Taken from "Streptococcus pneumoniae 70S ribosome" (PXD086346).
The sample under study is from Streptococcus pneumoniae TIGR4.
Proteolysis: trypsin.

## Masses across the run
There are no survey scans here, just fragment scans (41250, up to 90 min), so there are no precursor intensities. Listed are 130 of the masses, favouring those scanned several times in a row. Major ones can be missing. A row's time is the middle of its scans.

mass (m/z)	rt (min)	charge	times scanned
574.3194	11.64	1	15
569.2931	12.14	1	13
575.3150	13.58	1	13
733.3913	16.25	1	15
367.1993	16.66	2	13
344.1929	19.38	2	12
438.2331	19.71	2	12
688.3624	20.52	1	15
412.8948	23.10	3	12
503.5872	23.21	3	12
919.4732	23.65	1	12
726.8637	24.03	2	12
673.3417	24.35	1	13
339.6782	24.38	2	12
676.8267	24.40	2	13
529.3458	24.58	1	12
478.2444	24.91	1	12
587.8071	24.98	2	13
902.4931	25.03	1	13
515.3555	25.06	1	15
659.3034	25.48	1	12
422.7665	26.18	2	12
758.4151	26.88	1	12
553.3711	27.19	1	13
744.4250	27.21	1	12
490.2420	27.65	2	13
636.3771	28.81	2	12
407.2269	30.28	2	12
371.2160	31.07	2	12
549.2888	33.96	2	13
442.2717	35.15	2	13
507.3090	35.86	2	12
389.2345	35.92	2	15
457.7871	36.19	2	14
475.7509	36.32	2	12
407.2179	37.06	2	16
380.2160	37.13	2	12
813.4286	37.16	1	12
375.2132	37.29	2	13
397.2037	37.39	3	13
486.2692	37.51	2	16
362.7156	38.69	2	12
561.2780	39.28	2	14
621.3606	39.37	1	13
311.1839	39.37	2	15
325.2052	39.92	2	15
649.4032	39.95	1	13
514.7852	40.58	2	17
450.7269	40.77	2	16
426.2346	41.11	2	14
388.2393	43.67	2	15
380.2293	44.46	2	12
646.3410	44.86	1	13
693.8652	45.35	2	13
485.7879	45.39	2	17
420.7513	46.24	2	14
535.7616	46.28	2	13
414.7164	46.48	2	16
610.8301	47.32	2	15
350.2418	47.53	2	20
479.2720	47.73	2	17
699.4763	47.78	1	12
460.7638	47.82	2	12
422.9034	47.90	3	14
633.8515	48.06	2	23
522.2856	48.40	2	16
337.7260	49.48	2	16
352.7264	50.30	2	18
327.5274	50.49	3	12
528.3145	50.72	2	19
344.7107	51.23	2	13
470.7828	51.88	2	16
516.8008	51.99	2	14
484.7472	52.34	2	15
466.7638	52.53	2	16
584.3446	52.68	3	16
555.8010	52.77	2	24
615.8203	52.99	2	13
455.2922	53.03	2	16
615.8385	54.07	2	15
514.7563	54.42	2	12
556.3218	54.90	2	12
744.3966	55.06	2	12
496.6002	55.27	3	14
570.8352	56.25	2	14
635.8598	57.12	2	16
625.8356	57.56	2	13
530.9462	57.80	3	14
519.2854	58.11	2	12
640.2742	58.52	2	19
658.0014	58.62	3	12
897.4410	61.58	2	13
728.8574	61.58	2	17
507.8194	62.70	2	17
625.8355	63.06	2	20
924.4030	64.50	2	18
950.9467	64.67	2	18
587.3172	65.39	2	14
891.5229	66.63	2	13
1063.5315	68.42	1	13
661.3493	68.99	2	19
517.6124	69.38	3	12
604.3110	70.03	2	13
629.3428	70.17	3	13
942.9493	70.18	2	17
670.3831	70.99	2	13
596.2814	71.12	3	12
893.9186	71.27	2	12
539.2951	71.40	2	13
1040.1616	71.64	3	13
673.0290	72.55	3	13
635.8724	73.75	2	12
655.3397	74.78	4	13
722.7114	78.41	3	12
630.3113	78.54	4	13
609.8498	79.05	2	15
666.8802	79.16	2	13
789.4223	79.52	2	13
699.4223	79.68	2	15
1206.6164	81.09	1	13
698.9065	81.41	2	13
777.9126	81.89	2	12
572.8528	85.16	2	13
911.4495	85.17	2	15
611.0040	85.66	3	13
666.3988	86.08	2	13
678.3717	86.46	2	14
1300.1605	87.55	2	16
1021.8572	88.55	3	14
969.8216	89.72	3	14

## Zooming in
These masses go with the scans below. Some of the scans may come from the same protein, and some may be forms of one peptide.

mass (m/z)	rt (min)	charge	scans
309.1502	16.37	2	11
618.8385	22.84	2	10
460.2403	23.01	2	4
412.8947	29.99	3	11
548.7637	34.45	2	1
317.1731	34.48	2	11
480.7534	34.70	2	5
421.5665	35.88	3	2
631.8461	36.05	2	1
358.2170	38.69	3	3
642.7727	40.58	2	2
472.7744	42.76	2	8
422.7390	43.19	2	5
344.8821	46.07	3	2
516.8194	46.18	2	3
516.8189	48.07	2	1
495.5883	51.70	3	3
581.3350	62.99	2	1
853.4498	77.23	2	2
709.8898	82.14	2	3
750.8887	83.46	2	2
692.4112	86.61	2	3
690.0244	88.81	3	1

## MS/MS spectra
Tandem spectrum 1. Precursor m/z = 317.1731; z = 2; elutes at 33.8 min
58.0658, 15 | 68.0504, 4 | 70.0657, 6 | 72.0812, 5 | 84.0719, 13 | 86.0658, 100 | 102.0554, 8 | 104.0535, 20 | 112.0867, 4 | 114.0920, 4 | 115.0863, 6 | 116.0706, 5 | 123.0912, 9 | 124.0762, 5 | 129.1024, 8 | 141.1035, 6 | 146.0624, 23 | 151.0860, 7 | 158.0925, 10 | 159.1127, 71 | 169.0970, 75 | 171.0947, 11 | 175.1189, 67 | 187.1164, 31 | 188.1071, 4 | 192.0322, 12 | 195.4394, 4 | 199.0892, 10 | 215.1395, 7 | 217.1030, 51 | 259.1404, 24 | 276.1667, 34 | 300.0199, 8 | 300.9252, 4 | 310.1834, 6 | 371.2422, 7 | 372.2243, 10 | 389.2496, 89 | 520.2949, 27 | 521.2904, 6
Proposed peptide: IGMGAGK (confidence 0.40); else none of these (confidence 0.60)
Annotated peaks: 104.05 [imm(M)] | 129.10 [y(1)-H2O+]

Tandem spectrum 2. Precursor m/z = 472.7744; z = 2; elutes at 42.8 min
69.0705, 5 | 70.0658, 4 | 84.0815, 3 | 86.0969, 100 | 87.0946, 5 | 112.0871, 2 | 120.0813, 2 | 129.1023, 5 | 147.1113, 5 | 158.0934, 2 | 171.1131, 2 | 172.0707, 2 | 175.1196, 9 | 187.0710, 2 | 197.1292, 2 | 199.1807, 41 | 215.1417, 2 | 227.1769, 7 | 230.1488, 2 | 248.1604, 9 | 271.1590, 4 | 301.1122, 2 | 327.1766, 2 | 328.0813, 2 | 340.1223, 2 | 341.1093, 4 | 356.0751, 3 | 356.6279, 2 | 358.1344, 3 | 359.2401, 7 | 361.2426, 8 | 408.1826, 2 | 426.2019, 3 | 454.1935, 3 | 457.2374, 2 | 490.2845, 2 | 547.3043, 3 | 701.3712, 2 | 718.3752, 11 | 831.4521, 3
Proposed peptide: ILGNGELTK (confidence 0.99)
Annotated peaks: 84.08 [imm(K-NH3)] | 86.10 [imm(L/I)] | 129.10 [y(1)-H2O+] | 147.11 [y(1)+] | 171.11 [int(LG)] | 172.07 [int(GN)] | 187.07 [int(GE)] | 199.18 [a(2)+] | 227.18 [b(2)+] | 230.15 [y(2)-H2O+] | 248.16 [y(2)+] | 301.11 [int(NGE)] | 358.13 [int(GNGE)] | 361.24 [y(3)+] | 490.28 [y(4)+] | 547.30 [y(5)+] | 718.38 [y(7)+] | 831.45 [y(8)+]

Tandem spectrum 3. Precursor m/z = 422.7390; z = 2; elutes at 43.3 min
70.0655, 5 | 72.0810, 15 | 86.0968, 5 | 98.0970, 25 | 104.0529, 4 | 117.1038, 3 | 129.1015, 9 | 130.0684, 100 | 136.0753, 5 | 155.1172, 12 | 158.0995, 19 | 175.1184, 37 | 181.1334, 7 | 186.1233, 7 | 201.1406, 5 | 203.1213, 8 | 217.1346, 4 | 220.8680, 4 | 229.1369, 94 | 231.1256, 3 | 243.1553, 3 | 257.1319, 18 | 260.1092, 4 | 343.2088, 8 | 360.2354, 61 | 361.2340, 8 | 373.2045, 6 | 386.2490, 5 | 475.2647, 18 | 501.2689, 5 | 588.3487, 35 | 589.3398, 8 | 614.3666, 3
Proposed peptide: unknown

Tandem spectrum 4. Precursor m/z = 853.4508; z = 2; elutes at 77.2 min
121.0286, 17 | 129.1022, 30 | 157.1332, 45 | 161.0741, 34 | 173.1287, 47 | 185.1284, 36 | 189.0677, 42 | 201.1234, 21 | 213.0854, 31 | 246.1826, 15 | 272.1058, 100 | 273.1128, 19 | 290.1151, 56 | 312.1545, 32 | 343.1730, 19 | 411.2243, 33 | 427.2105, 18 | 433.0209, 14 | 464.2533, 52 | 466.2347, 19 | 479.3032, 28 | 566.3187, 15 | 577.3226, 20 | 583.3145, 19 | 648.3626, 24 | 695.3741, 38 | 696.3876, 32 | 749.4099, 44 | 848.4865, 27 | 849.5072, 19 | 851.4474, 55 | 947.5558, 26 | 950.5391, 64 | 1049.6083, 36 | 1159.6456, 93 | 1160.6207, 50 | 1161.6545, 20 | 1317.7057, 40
Proposed peptide: GMTVGTPDVVTAISMVK (confidence 0.99)
Annotated peaks: 129.10 [y(1)-H2O+] | 157.13 [int(AI-CO)] | 161.07 [a(2)+] | 173.13 [int(TV-CO)] | 185.13 [int(AI)] | 189.07 [b(2)+] | 201.12 [int(TV)] | 213.09 [int(PD)] | 246.18 [y(2)+] | 272.11 [b(3)-H2O+] | 290.12 [b(3)+] | 312.15 [int(PDV)] | 411.22 [int(PDVV)] | 464.25 [y(4)+] | 648.36 [y(6)+] | 749.41 [y(7)+] | 848.49 [y(8)+] | 947.56 [y(9)+] | 1159.65 [y(11)+] | 1317.71 [y(13)+]

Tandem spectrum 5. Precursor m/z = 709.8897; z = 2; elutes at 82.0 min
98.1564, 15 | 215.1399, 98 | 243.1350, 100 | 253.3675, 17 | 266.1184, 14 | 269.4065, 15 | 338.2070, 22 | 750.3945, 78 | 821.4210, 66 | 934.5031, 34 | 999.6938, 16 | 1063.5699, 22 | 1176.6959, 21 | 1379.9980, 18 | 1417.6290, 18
Proposed peptide: EIIEIAPLAYMR (confidence 0.90)
Annotated peaks: 215.14 [a(2)+] | 243.14 [b(2)+] | 338.21 [b(3)-H2O+] | 750.39 [y(6)+] | 821.42 [y(7)+] | 934.50 [y(8)+] | 1063.57 [y(9)+]

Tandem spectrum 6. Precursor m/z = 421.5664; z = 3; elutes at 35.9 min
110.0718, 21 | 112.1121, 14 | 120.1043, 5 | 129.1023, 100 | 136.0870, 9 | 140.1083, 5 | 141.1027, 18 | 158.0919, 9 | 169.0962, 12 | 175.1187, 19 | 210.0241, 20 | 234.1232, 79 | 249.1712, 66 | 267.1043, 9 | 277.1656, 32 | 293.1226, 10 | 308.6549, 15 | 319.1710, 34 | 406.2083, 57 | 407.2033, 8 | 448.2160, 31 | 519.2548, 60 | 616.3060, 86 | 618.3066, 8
Proposed peptide: [Delta:H(2)C(2)]-LHELKPAEGSR (confidence 0.90)
Annotated peaks: 110.07 [imm(H)] | 112.11 [a(1)+] | 140.11 [b(1)+] | 141.10 [int(PA-CO)] | 158.09 [y(1)-NH3+] | 169.10 [int(PA)] | 175.12 [y(1)+] | 249.17 [a(2)+] | 277.17 [b(2)+] | 308.65 [y(6)++] | 319.17 [y(3)+] | 406.21 [b(3)+] | 448.22 [y(4)+] | 519.25 [y(5)+] | 616.31 [y(6)+]

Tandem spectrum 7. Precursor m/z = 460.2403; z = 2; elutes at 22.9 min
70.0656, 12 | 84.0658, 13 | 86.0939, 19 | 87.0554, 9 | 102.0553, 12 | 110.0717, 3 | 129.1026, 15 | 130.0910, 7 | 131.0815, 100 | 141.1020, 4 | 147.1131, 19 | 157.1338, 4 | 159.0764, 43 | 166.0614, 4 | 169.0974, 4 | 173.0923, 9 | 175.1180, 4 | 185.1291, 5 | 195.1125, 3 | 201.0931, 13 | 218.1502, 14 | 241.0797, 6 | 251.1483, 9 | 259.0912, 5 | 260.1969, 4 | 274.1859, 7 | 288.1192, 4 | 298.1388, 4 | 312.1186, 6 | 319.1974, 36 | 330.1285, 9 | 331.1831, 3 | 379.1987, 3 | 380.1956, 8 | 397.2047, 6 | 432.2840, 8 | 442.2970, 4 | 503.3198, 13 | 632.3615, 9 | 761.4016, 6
Proposed peptide: SAEEAITAK (confidence 0.99)
Annotated peaks: 102.06 [imm(E)] | 129.10 [y(1)-H2O+] | 131.08 [a(2)+] | 147.11 [y(1)+] | 157.13 [int(AI-CO)] | 159.08 [b(2)+] | 173.09 [int(TA)] | 185.13 [int(AI)] | 218.15 [y(2)+] | 241.08 [int(EE-H2O)] | 259.09 [int(EE)] | 288.12 [b(3)+] | 312.12 [int(AEE-H2O)] | 319.20 [y(3)+] | 330.13 [int(AEE)] | 432.28 [y(4)+] | 503.32 [y(5)+] | 632.36 [y(6)+] | 761.40 [y(7)+]

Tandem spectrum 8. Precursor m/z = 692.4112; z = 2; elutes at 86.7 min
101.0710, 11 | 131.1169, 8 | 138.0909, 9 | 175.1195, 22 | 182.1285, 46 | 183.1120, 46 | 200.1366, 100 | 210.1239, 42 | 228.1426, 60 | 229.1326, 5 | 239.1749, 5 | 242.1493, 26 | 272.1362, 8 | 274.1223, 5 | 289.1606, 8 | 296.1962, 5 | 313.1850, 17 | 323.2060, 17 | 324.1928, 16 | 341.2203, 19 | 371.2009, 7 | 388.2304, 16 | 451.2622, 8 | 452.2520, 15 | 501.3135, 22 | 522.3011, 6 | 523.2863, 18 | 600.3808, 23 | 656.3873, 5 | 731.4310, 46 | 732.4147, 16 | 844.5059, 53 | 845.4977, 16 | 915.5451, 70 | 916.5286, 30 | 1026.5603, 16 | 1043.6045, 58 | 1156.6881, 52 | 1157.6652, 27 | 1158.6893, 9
Proposed peptide: QVIQALMVLVNR (confidence 0.99)
Annotated peaks: 101.07 [a(1)+] | 175.12 [y(1)+] | 200.14 [a(2)+] | 210.12 [b(2)-H2O+] | 242.15 [int(IQ)] | 272.14 [y(2)-NH3+] | 289.16 [y(2)+] | 313.19 [int(IQA)] | 323.21 [b(3)-H2O+] | 324.19 [b(3)-NH3+] | 341.22 [b(3)+] | 371.20 [y(3)-NH3+] | 388.23 [y(3)+] | 451.26 [b(4)-H2O+] | 452.25 [b(4)-NH3+] | 501.31 [y(4)+] | 522.30 [y(9)++] | 523.29 [b(5)-NH3+] | 600.38 [y(5)+] | 731.43 [y(6)+] | 844.51 [y(7)+] | 915.55 [y(8)+] | 1043.60 [y(9)+] | 1156.69 [y(10)+]

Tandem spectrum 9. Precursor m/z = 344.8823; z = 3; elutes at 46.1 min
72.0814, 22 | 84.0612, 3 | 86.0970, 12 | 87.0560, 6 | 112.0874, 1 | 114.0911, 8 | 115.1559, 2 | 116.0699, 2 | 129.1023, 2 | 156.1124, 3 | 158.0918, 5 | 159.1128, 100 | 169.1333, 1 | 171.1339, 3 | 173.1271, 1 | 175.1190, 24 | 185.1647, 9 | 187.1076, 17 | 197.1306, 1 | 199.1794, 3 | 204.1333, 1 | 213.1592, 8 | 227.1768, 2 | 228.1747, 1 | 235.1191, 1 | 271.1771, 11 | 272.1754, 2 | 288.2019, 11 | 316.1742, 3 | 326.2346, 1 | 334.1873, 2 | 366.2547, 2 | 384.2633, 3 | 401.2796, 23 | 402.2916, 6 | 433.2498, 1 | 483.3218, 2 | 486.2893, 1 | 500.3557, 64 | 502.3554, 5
Proposed peptide: HPVVAQIIR (confidence 0.99)
Annotated peaks: 72.08 [imm(V)] | 86.10 [imm(L/I)] | 112.09 [imm(R-NH3)] | 158.09 [y(1)-NH3+] | 175.12 [y(1)+] | 235.12 [b(2)+] | 271.18 [y(2)-NH3+] | 288.20 [y(2)+] | 316.17 [b(3)-H2O+] | 334.19 [b(3)+] | 384.26 [y(3)-NH3+] | 401.28 [y(3)+] | 433.25 [b(4)+] | 486.29 [b(5)-H2O+]

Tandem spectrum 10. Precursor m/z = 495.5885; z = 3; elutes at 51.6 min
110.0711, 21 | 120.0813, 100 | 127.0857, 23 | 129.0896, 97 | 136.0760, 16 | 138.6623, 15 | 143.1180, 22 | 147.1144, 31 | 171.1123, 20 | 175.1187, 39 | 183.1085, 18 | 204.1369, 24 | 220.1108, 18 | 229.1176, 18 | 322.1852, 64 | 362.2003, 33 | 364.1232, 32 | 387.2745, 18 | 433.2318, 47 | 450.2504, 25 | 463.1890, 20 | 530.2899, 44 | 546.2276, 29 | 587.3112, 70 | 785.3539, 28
Proposed peptide: QHDVTFGIGPAGTGK (confidence 0.90)
Annotated peaks: 110.07 [imm(H)] | 120.08 [imm(F)] | 143.12 [int(GI-CO)] | 147.11 [y(1)+] | 171.11 [int(GI)] | 204.14 [y(2)+] | 362.20 [y(4)+] | 364.12 [b(3)-NH3+] | 433.23 [y(5)+] | 463.19 [b(4)-NH3+] | 530.29 [y(6)+] | 587.31 [y(7)+] | 785.35 [b(7)+]

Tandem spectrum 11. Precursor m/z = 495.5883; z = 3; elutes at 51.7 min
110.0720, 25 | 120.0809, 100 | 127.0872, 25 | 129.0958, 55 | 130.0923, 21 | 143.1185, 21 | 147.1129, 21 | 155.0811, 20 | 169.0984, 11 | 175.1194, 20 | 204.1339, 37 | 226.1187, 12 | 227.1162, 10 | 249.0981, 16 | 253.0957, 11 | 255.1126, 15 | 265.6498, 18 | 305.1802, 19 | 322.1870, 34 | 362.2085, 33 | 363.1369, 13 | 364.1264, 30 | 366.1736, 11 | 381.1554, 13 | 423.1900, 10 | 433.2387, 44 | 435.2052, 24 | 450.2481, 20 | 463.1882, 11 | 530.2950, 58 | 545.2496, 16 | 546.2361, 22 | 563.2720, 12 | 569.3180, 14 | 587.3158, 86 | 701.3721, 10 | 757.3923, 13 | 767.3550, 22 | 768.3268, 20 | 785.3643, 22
The same precursor as scan 10 and at about the same time. Shared peaks include that scan's b(7)+, y(1)+, y(2)+, y(4)+, y(5)+, y(6)+ and y(7)+.
Proposed peptide: QHDVTFGIGPAGTGK (confidence 0.99)
Annotated peaks: 110.07 [imm(H)] | 120.08 [imm(F)] | 127.09 [int(GP-CO)] | 147.11 [y(1)+] | 155.08 [int(GP)] | 169.10 [int(PA)] | 204.13 [y(2)+] | 226.12 [int(GPA)] | 249.10 [b(2)-NH3+] | 253.10 [int(HD)] | 265.65 [y(6)++] | 305.18 [y(3)+] | 362.21 [y(4)+] | 363.14 [b(3)-H2O+] | 364.13 [b(3)-NH3+] | 381.16 [b(3)+] | 433.24 [y(5)+] | 463.19 [b(4)-NH3+] | 530.30 [y(6)+] | 587.32 [y(7)+] | 767.36 [b(7)-H2O+] | 768.33 [b(7)-NH3+] | 785.36 [b(7)+]

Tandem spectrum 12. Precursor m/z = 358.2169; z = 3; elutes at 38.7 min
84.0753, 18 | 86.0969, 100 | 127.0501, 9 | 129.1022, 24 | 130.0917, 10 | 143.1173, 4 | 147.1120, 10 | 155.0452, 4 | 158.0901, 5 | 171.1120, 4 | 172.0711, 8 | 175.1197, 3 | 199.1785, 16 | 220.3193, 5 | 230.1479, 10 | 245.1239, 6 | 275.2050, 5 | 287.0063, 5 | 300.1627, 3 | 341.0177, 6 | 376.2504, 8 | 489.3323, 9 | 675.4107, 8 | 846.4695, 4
Compared with scan 2, this peptide measures about 128.09 Da heavier. Recurring here: scan 2's y(1)+. Moved by the same mass: that scan's y(2)+ to 376.25 (y(3)+ here), y(3)+ to 489.33 (y(4)+ here), y(5)+ to 675.41 (y(6)+ here), y(7)+ to 846.47 (y(8)+ here).
Proposed peptide: ILGNGELTKK (confidence 0.99)
Annotated peaks: 86.10 [imm(L/I)] | 129.10 [y(1)-H2O+] | 143.12 [int(LG-CO)] | 147.11 [y(1)+] | 171.11 [int(LG)] | 172.07 [int(GN)] | 199.18 [a(2)+] | 230.15 [int(TK)] | 275.21 [y(2)+] | 376.25 [y(3)+] | 489.33 [y(4)+] | 675.41 [y(6)+] | 846.47 [y(8)+]

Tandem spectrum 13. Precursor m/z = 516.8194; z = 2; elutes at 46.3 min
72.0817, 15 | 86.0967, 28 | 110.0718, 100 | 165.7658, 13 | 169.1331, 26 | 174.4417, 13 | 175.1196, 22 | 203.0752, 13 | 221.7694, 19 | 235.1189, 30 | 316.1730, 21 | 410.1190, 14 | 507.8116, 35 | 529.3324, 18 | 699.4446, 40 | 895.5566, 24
Proposed peptide: HPVVAQIIR (confidence 0.99)
Annotated peaks: 72.08 [imm(V)] | 86.10 [imm(L/I)] | 110.07 [imm(H)] | 175.12 [y(1)+] | 235.12 [b(2)+] | 316.17 [b(3)-H2O+] | 507.81 [parent-H2O++] | 699.44 [y(6)+] | 895.56 [y(8)+]

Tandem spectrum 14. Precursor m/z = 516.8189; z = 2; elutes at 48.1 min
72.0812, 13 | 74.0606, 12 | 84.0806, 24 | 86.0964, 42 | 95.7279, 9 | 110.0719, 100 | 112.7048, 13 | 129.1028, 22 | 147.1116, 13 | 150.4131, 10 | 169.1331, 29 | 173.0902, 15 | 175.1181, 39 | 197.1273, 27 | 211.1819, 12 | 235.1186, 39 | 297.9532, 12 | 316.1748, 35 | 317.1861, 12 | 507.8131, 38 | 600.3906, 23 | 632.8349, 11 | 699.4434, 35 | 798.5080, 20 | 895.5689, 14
Same precursor as scan 13, but 2 min later. Recurring here: scan 13's b(2)+, y(1)+, y(6)+ and y(8)+.
Proposed peptide: HPVVAQIIR (confidence 0.99)
Annotated peaks: 72.08 [imm(V)] | 86.10 [imm(L/I)] | 110.07 [imm(H)] | 169.13 [int(PV-CO)] | 175.12 [y(1)+] | 197.13 [int(PV)] | 235.12 [b(2)+] | 316.17 [b(3)-H2O+] | 507.81 [parent-H2O++] | 600.39 [y(5)+] | 699.44 [y(6)+] | 798.51 [y(7)+] | 895.57 [y(8)+]

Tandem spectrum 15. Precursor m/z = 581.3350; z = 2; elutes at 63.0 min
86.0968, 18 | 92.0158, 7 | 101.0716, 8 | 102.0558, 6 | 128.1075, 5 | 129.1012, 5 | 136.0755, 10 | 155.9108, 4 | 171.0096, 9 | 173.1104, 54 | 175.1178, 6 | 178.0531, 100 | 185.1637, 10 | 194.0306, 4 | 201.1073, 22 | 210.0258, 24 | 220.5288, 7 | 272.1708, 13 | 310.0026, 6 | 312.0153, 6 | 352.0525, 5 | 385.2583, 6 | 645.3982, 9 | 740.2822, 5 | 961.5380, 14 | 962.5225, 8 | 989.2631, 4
Proposed peptide: TVTSQFLIPR (confidence 0.99)
Annotated peaks: 86.10 [imm(L/I)] | 101.07 [imm(Q)] | 175.12 [y(1)+] | 272.17 [y(2)+] | 385.26 [y(3)+] | 645.40 [y(5)+] | 961.54 [y(8)+]

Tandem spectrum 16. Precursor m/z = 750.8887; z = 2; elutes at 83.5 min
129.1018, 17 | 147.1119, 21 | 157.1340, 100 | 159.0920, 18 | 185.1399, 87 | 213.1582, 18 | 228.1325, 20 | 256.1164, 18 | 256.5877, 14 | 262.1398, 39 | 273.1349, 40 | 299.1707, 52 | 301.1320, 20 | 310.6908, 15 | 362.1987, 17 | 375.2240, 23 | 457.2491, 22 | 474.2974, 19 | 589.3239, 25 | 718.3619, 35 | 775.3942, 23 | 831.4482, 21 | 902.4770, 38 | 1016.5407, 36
Proposed peptide: AINWNAIEDVIDK (confidence 0.99)
Annotated peaks: 129.10 [y(1)-H2O+] | 147.11 [y(1)+] | 157.13 [a(2)+] | 159.09 [imm(W)] | 213.16 [int(VI)] | 228.13 [int(IN)] | 262.14 [y(2)+] | 273.13 [int(NW-CO)] | 299.17 [b(3)+] | 301.13 [int(NW)] | 375.22 [y(3)+] | 474.30 [y(4)+] | 589.32 [y(5)+] | 718.36 [y(6)+] | 831.45 [y(7)+] | 902.48 [y(8)+] | 1016.54 [y(9)+]

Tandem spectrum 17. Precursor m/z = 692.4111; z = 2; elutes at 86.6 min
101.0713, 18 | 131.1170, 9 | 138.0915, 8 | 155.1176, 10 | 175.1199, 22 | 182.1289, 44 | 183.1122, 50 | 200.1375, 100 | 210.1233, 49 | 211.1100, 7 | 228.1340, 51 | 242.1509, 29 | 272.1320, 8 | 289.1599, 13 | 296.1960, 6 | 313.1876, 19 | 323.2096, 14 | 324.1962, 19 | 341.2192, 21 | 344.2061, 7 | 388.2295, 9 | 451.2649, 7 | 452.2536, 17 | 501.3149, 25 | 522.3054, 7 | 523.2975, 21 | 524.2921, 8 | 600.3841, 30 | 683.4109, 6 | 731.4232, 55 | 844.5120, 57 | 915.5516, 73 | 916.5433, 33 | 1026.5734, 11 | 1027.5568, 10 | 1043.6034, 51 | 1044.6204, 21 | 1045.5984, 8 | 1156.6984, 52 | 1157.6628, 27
Same precursor as scan 8 and at about the same time. The peaks in common include scan 8's y(4)+, y(5)+, y(6)+, y(7)+, y(8)+, y(9)+, y(9)++ and y(10)+.
Proposed peptide: QVIQALMVLVNR (confidence 0.99)
Annotated peaks: 101.07 [a(1)+] | 175.12 [y(1)+] | 200.14 [a(2)+] | 210.12 [b(2)-H2O+] | 211.11 [b(2)-NH3+] | 228.13 [b(2)+] | 242.15 [int(IQ)] | 272.13 [y(2)-NH3+] | 289.16 [y(2)+] | 313.19 [int(IQA)] | 323.21 [b(3)-H2O+] | 324.20 [b(3)-NH3+] | 341.22 [b(3)+] | 388.23 [y(3)+] | 451.26 [b(4)-H2O+] | 452.25 [b(4)-NH3+] | 501.31 [y(4)+] | 522.31 [y(9)++] | 600.38 [y(5)+] | 683.41 [parent-H2O++] | 731.42 [y(6)+] | 844.51 [y(7)+] | 915.55 [y(8)+] | 1026.57 [y(9)-NH3+] | 1043.60 [y(9)+] | 1156.70 [y(10)+]

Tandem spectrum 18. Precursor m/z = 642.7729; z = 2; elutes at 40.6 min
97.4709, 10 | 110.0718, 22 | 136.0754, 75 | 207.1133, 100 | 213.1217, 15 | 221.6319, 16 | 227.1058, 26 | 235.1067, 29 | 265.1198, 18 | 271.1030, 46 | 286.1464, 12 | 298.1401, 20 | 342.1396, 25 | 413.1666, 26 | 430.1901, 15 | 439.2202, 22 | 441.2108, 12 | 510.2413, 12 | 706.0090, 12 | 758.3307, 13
Proposed peptide: AYEYSTEVAHD (confidence 0.99)
Annotated peaks: 110.07 [imm(H)] | 136.08 [imm(Y)] | 207.11 [a(2)+] | 235.11 [b(2)+] | 271.10 [y(2)+] | 342.14 [y(3)+] | 441.21 [y(4)+] | 758.33 [y(7)+]

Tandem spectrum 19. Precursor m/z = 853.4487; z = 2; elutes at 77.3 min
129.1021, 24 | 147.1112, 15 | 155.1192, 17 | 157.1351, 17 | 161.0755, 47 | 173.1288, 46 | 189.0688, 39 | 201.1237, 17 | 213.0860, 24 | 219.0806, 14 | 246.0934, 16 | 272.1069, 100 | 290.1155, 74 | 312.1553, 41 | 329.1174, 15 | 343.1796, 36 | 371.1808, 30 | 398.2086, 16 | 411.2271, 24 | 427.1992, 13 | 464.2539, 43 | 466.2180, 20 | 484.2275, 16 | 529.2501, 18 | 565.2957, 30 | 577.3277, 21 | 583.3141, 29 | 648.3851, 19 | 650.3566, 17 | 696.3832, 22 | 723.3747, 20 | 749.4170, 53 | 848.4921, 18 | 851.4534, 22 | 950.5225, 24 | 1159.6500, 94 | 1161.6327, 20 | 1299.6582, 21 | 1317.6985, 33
The same precursor as scan 4 and at about the same time. Recurring here: scan 4's b(2)+, b(3)+, y(4)+, y(7)+, y(8)+, y(11)+ and y(13)+.
Proposed peptide: GMTVGTPDVVTAISMVK (confidence 0.99)
Annotated peaks: 129.10 [y(1)-H2O+] | 147.11 [y(1)+] | 161.08 [a(2)+] | 173.13 [int(TV-CO)] | 189.07 [b(2)+] | 201.12 [int(TV)] | 213.09 [int(PD)] | 219.08 [int(SM)] | 272.11 [b(3)-H2O+] | 290.12 [b(3)+] | 312.16 [int(PDV)] | 371.18 [b(4)-H2O+] | 464.25 [y(4)+] | 529.25 [b(6)-H2O+] | 577.33 [y(5)+] | 648.39 [y(6)+] | 650.36 [y(13)-H2O++] | 749.42 [y(7)+] | 848.49 [y(8)+] | 1159.65 [y(11)+] | 1317.70 [y(13)+]

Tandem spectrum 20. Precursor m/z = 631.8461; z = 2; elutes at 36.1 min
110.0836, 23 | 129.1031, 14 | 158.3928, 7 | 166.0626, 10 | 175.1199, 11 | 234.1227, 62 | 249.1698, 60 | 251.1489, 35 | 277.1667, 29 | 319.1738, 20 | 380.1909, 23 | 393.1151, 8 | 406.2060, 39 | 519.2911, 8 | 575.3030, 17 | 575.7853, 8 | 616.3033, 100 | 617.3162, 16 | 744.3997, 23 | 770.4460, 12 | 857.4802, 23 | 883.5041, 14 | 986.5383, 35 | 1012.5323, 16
Same neutral mass as scan 6, in a different charge state and at about the same time. Recurring here: scan 6's b(2)+, b(3)+, y(1)+, y(3)+ and y(6)+.
Proposed peptide: [Delta:H(2)C(2)]-LHELKPAEGSR (confidence 0.55); else none of these (confidence 0.45)
Annotated peaks: 175.12 [y(1)+] | 249.17 [a(2)+] | 277.17 [b(2)+] | 319.17 [y(3)+] | 380.19 [int(HEL)] | 406.21 [b(3)+] | 519.29 [b(4)+] | 616.30 [y(6)+] | 744.40 [y(7)+] | 857.48 [y(8)+] | 986.54 [y(9)+]

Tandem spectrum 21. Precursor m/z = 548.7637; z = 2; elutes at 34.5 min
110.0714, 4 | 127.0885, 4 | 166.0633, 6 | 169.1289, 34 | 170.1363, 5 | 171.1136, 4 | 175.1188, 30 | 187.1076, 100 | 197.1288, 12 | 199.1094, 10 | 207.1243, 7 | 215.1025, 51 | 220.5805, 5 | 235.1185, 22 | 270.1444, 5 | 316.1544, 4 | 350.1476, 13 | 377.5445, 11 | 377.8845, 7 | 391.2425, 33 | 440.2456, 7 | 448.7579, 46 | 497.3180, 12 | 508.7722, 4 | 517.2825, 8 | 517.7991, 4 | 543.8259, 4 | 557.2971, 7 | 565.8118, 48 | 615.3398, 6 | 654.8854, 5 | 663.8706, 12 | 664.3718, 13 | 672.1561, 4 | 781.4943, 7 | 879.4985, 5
Proposed peptide: unidentified

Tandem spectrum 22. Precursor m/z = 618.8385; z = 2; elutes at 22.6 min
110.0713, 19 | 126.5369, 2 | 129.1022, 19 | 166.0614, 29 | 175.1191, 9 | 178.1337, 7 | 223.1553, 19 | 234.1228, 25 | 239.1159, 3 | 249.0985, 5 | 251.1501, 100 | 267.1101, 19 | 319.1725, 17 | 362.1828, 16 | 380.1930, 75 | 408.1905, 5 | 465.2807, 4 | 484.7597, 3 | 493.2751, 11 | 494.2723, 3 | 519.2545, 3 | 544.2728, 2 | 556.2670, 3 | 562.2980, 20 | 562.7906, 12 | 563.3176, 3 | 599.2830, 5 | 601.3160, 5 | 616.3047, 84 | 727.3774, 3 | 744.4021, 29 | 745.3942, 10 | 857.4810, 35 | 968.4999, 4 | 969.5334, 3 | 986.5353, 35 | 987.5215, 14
Compared with scan 6, this peptide measures about 26.01 Da lighter. The peaks in common include that scan's y(1)+, y(3)+, y(5)+ and y(6)+. Moved by the same mass: that scan's b(2)+ to 251.15, b(3)+ to 380.19.
Proposed peptide: LHELKPAEGSR (confidence 0.99)
Annotated peaks: 110.07 [imm(H)] | 175.12 [y(1)+] | 223.16 [a(2)+] | 239.12 [int(HE-CO)] | 249.10 [int(HE-H2O)] | 251.15 [b(2)+] | 267.11 [int(HE)] | 319.17 [y(3)+] | 362.18 [b(3)-H2O+] | 380.19 [b(3)+] | 465.28 [a(4)+] | 484.76 [y(9)-H2O++] | 493.28 [b(4)+] | 519.25 [y(5)+] | 562.30 [y(10)++] | 599.28 [y(6)-NH3+] | 616.30 [y(6)+] | 727.38 [y(7)-NH3+] | 744.40 [y(7)+] | 857.48 [y(8)+] | 986.54 [y(9)+]

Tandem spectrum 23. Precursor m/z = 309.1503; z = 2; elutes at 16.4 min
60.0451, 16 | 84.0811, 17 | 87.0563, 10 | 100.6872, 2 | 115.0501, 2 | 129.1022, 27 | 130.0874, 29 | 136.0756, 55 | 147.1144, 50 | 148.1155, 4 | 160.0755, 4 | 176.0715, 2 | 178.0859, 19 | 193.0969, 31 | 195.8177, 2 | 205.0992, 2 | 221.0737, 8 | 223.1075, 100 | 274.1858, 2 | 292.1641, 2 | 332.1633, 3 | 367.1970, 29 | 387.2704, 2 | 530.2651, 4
Proposed peptide: unknown

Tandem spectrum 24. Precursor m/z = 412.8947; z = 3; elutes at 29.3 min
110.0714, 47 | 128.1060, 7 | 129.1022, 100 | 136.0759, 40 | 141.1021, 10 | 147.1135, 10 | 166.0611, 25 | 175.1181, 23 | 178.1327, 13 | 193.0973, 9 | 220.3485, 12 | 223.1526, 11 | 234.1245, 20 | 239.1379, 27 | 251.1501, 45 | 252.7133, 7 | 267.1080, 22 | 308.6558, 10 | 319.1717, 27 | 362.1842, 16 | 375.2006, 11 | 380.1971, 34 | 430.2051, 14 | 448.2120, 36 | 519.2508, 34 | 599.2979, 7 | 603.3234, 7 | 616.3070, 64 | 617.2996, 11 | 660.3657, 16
The same neutral mass as scan 22, at another charge, but 7 min later. Recurring here: scan 22's b(2)+, b(3)+, y(1)+, y(3)+, y(5)+ and y(6)+.
Proposed peptide: LHELKPAEGSR (confidence 0.99)
Annotated peaks: 110.07 [imm(H)] | 175.12 [y(1)+] | 223.15 [a(2)+] | 251.15 [b(2)+] | 267.11 [int(HE)] | 308.66 [y(6)++] | 319.17 [y(3)+] | 362.18 [b(3)-H2O+] | 375.20 [y(10)+++] | 380.20 [b(3)+] | 430.21 [y(4)-H2O+] | 448.21 [y(4)+] | 519.25 [y(5)+] | 616.31 [y(6)+]

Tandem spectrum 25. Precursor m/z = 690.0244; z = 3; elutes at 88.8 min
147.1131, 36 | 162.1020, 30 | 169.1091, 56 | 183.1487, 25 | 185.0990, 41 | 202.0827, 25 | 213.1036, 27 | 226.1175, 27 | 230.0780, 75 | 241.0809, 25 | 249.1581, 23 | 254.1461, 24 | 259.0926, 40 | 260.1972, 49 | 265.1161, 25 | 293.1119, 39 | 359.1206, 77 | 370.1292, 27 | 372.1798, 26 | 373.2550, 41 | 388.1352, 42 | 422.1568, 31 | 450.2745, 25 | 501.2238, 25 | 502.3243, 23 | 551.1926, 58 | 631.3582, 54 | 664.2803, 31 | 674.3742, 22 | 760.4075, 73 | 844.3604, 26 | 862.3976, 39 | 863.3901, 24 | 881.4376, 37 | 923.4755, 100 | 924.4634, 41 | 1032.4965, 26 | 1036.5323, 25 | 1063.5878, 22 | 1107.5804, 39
Proposed peptide: NDEIDKFVALYEEEIIK (confidence 0.99)
Annotated peaks: 147.11 [y(1)+] | 202.08 [a(2)+] | 230.08 [b(2)+] | 241.08 [int(EE-H2O)] | 259.09 [int(EE)] | 260.20 [y(2)+] | 293.11 [int(YE)] | 359.12 [b(3)+] | 372.18 [int(EEI)] | 388.14 [int(EEE)] | 422.16 [int(YEE)] | 501.22 [int(EEEI)] | 502.32 [y(4)+] | 631.36 [y(5)+] | 760.41 [y(6)+] | 862.40 [b(7)+] | 923.48 [y(7)+] | 1032.50 [b(9)+] | 1107.58 [y(9)+]

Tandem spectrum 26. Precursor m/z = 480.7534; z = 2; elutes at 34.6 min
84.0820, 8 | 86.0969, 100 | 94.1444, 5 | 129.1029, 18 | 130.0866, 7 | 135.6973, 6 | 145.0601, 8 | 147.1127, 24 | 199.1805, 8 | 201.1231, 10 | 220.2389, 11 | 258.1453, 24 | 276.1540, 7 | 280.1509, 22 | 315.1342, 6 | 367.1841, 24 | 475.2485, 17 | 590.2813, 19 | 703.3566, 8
Proposed peptide: SGLIDAQEK (confidence 0.99)
Annotated peaks: 86.10 [imm(L/I)] | 129.10 [y(1)-H2O+] | 130.09 [y(1)-NH3+] | 145.06 [b(2)+] | 147.11 [y(1)+] | 258.15 [b(3)+] | 276.15 [y(2)+] | 475.25 [y(4)+] | 590.28 [y(5)+] | 703.36 [y(6)+]

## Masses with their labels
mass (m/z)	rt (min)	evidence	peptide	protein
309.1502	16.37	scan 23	unknown	-
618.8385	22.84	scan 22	LHELKPAEGSR	rplO
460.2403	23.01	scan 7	SAEEAITAK	rplO
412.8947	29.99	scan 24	LHELKPAEGSR	rplO
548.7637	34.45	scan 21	unknown	-
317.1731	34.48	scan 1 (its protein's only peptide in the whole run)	IGMGAGK (only a guess)	PTS sorbitol transporter subunit IIB (A0A6I3UYV6), if the peptide is right (rests on one peptide)
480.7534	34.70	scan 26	SGLIDAQEK	PhoH-like protein (A0A0H2UPM9)
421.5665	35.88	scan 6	[Delta:H(2)C(2)]-LHELKPAEGSR	rplO
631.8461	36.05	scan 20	[Delta:H(2)C(2)]-LHELKPAEGSR (uncertain)	rplO, if the peptide is right
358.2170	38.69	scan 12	ILGNGELTKK	rplO
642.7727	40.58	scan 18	AYEYSTEVAHD	PhoH-like protein (A0A0H2UPM9)
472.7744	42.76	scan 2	ILGNGELTK	rplO
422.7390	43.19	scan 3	unknown	-
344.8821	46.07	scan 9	HPVVAQIIR	PhoH-like protein (A0A0H2UPM9)
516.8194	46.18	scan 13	HPVVAQIIR	PhoH-like protein (A0A0H2UPM9)
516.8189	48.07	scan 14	HPVVAQIIR	PhoH-like protein (A0A0H2UPM9)
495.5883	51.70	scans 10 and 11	QHDVTFGIGPAGTGK	PhoH-like protein (A0A0H2UPM9)
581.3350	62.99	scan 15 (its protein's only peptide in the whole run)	TVTSQFLIPR	hrcA (rests on one peptide)
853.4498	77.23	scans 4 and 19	GMTVGTPDVVTAISMVK	PhoH-like protein (A0A0H2UPM9)
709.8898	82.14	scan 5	EIIEIAPLAYMR	PhoH-like protein (A0A0H2UPM9)
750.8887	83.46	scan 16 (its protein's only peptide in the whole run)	AINWNAIEDVIDK	nrdF (rests on one peptide)
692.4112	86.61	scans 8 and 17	QVIQALMVLVNR	PhoH-like protein (A0A0H2UPM9)
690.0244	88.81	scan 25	NDEIDKFVALYEEEIIK	PhoH-like protein (A0A0H2UPM9)

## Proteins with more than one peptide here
- Scans 2, 6, 7, 12, 22 and 24: 4 peptides of Large ribosomal subunit protein uL15 (rplO, Q97SU3). These scans cover residues 3-13, 111-120 and 131-139 of its 146 residues. Scan 20 may belong here too.
- Scans 4, 5, 8, 9, 10, 11, 13, 14, 17, 18, 19, 25 and 26: 8 peptides of PhoH-like protein (SP_0948, A0A0H2UPM9). These scans cover residues 59-104, 127-141, 212-223, 275-283 and 303-322 of its 322 residues.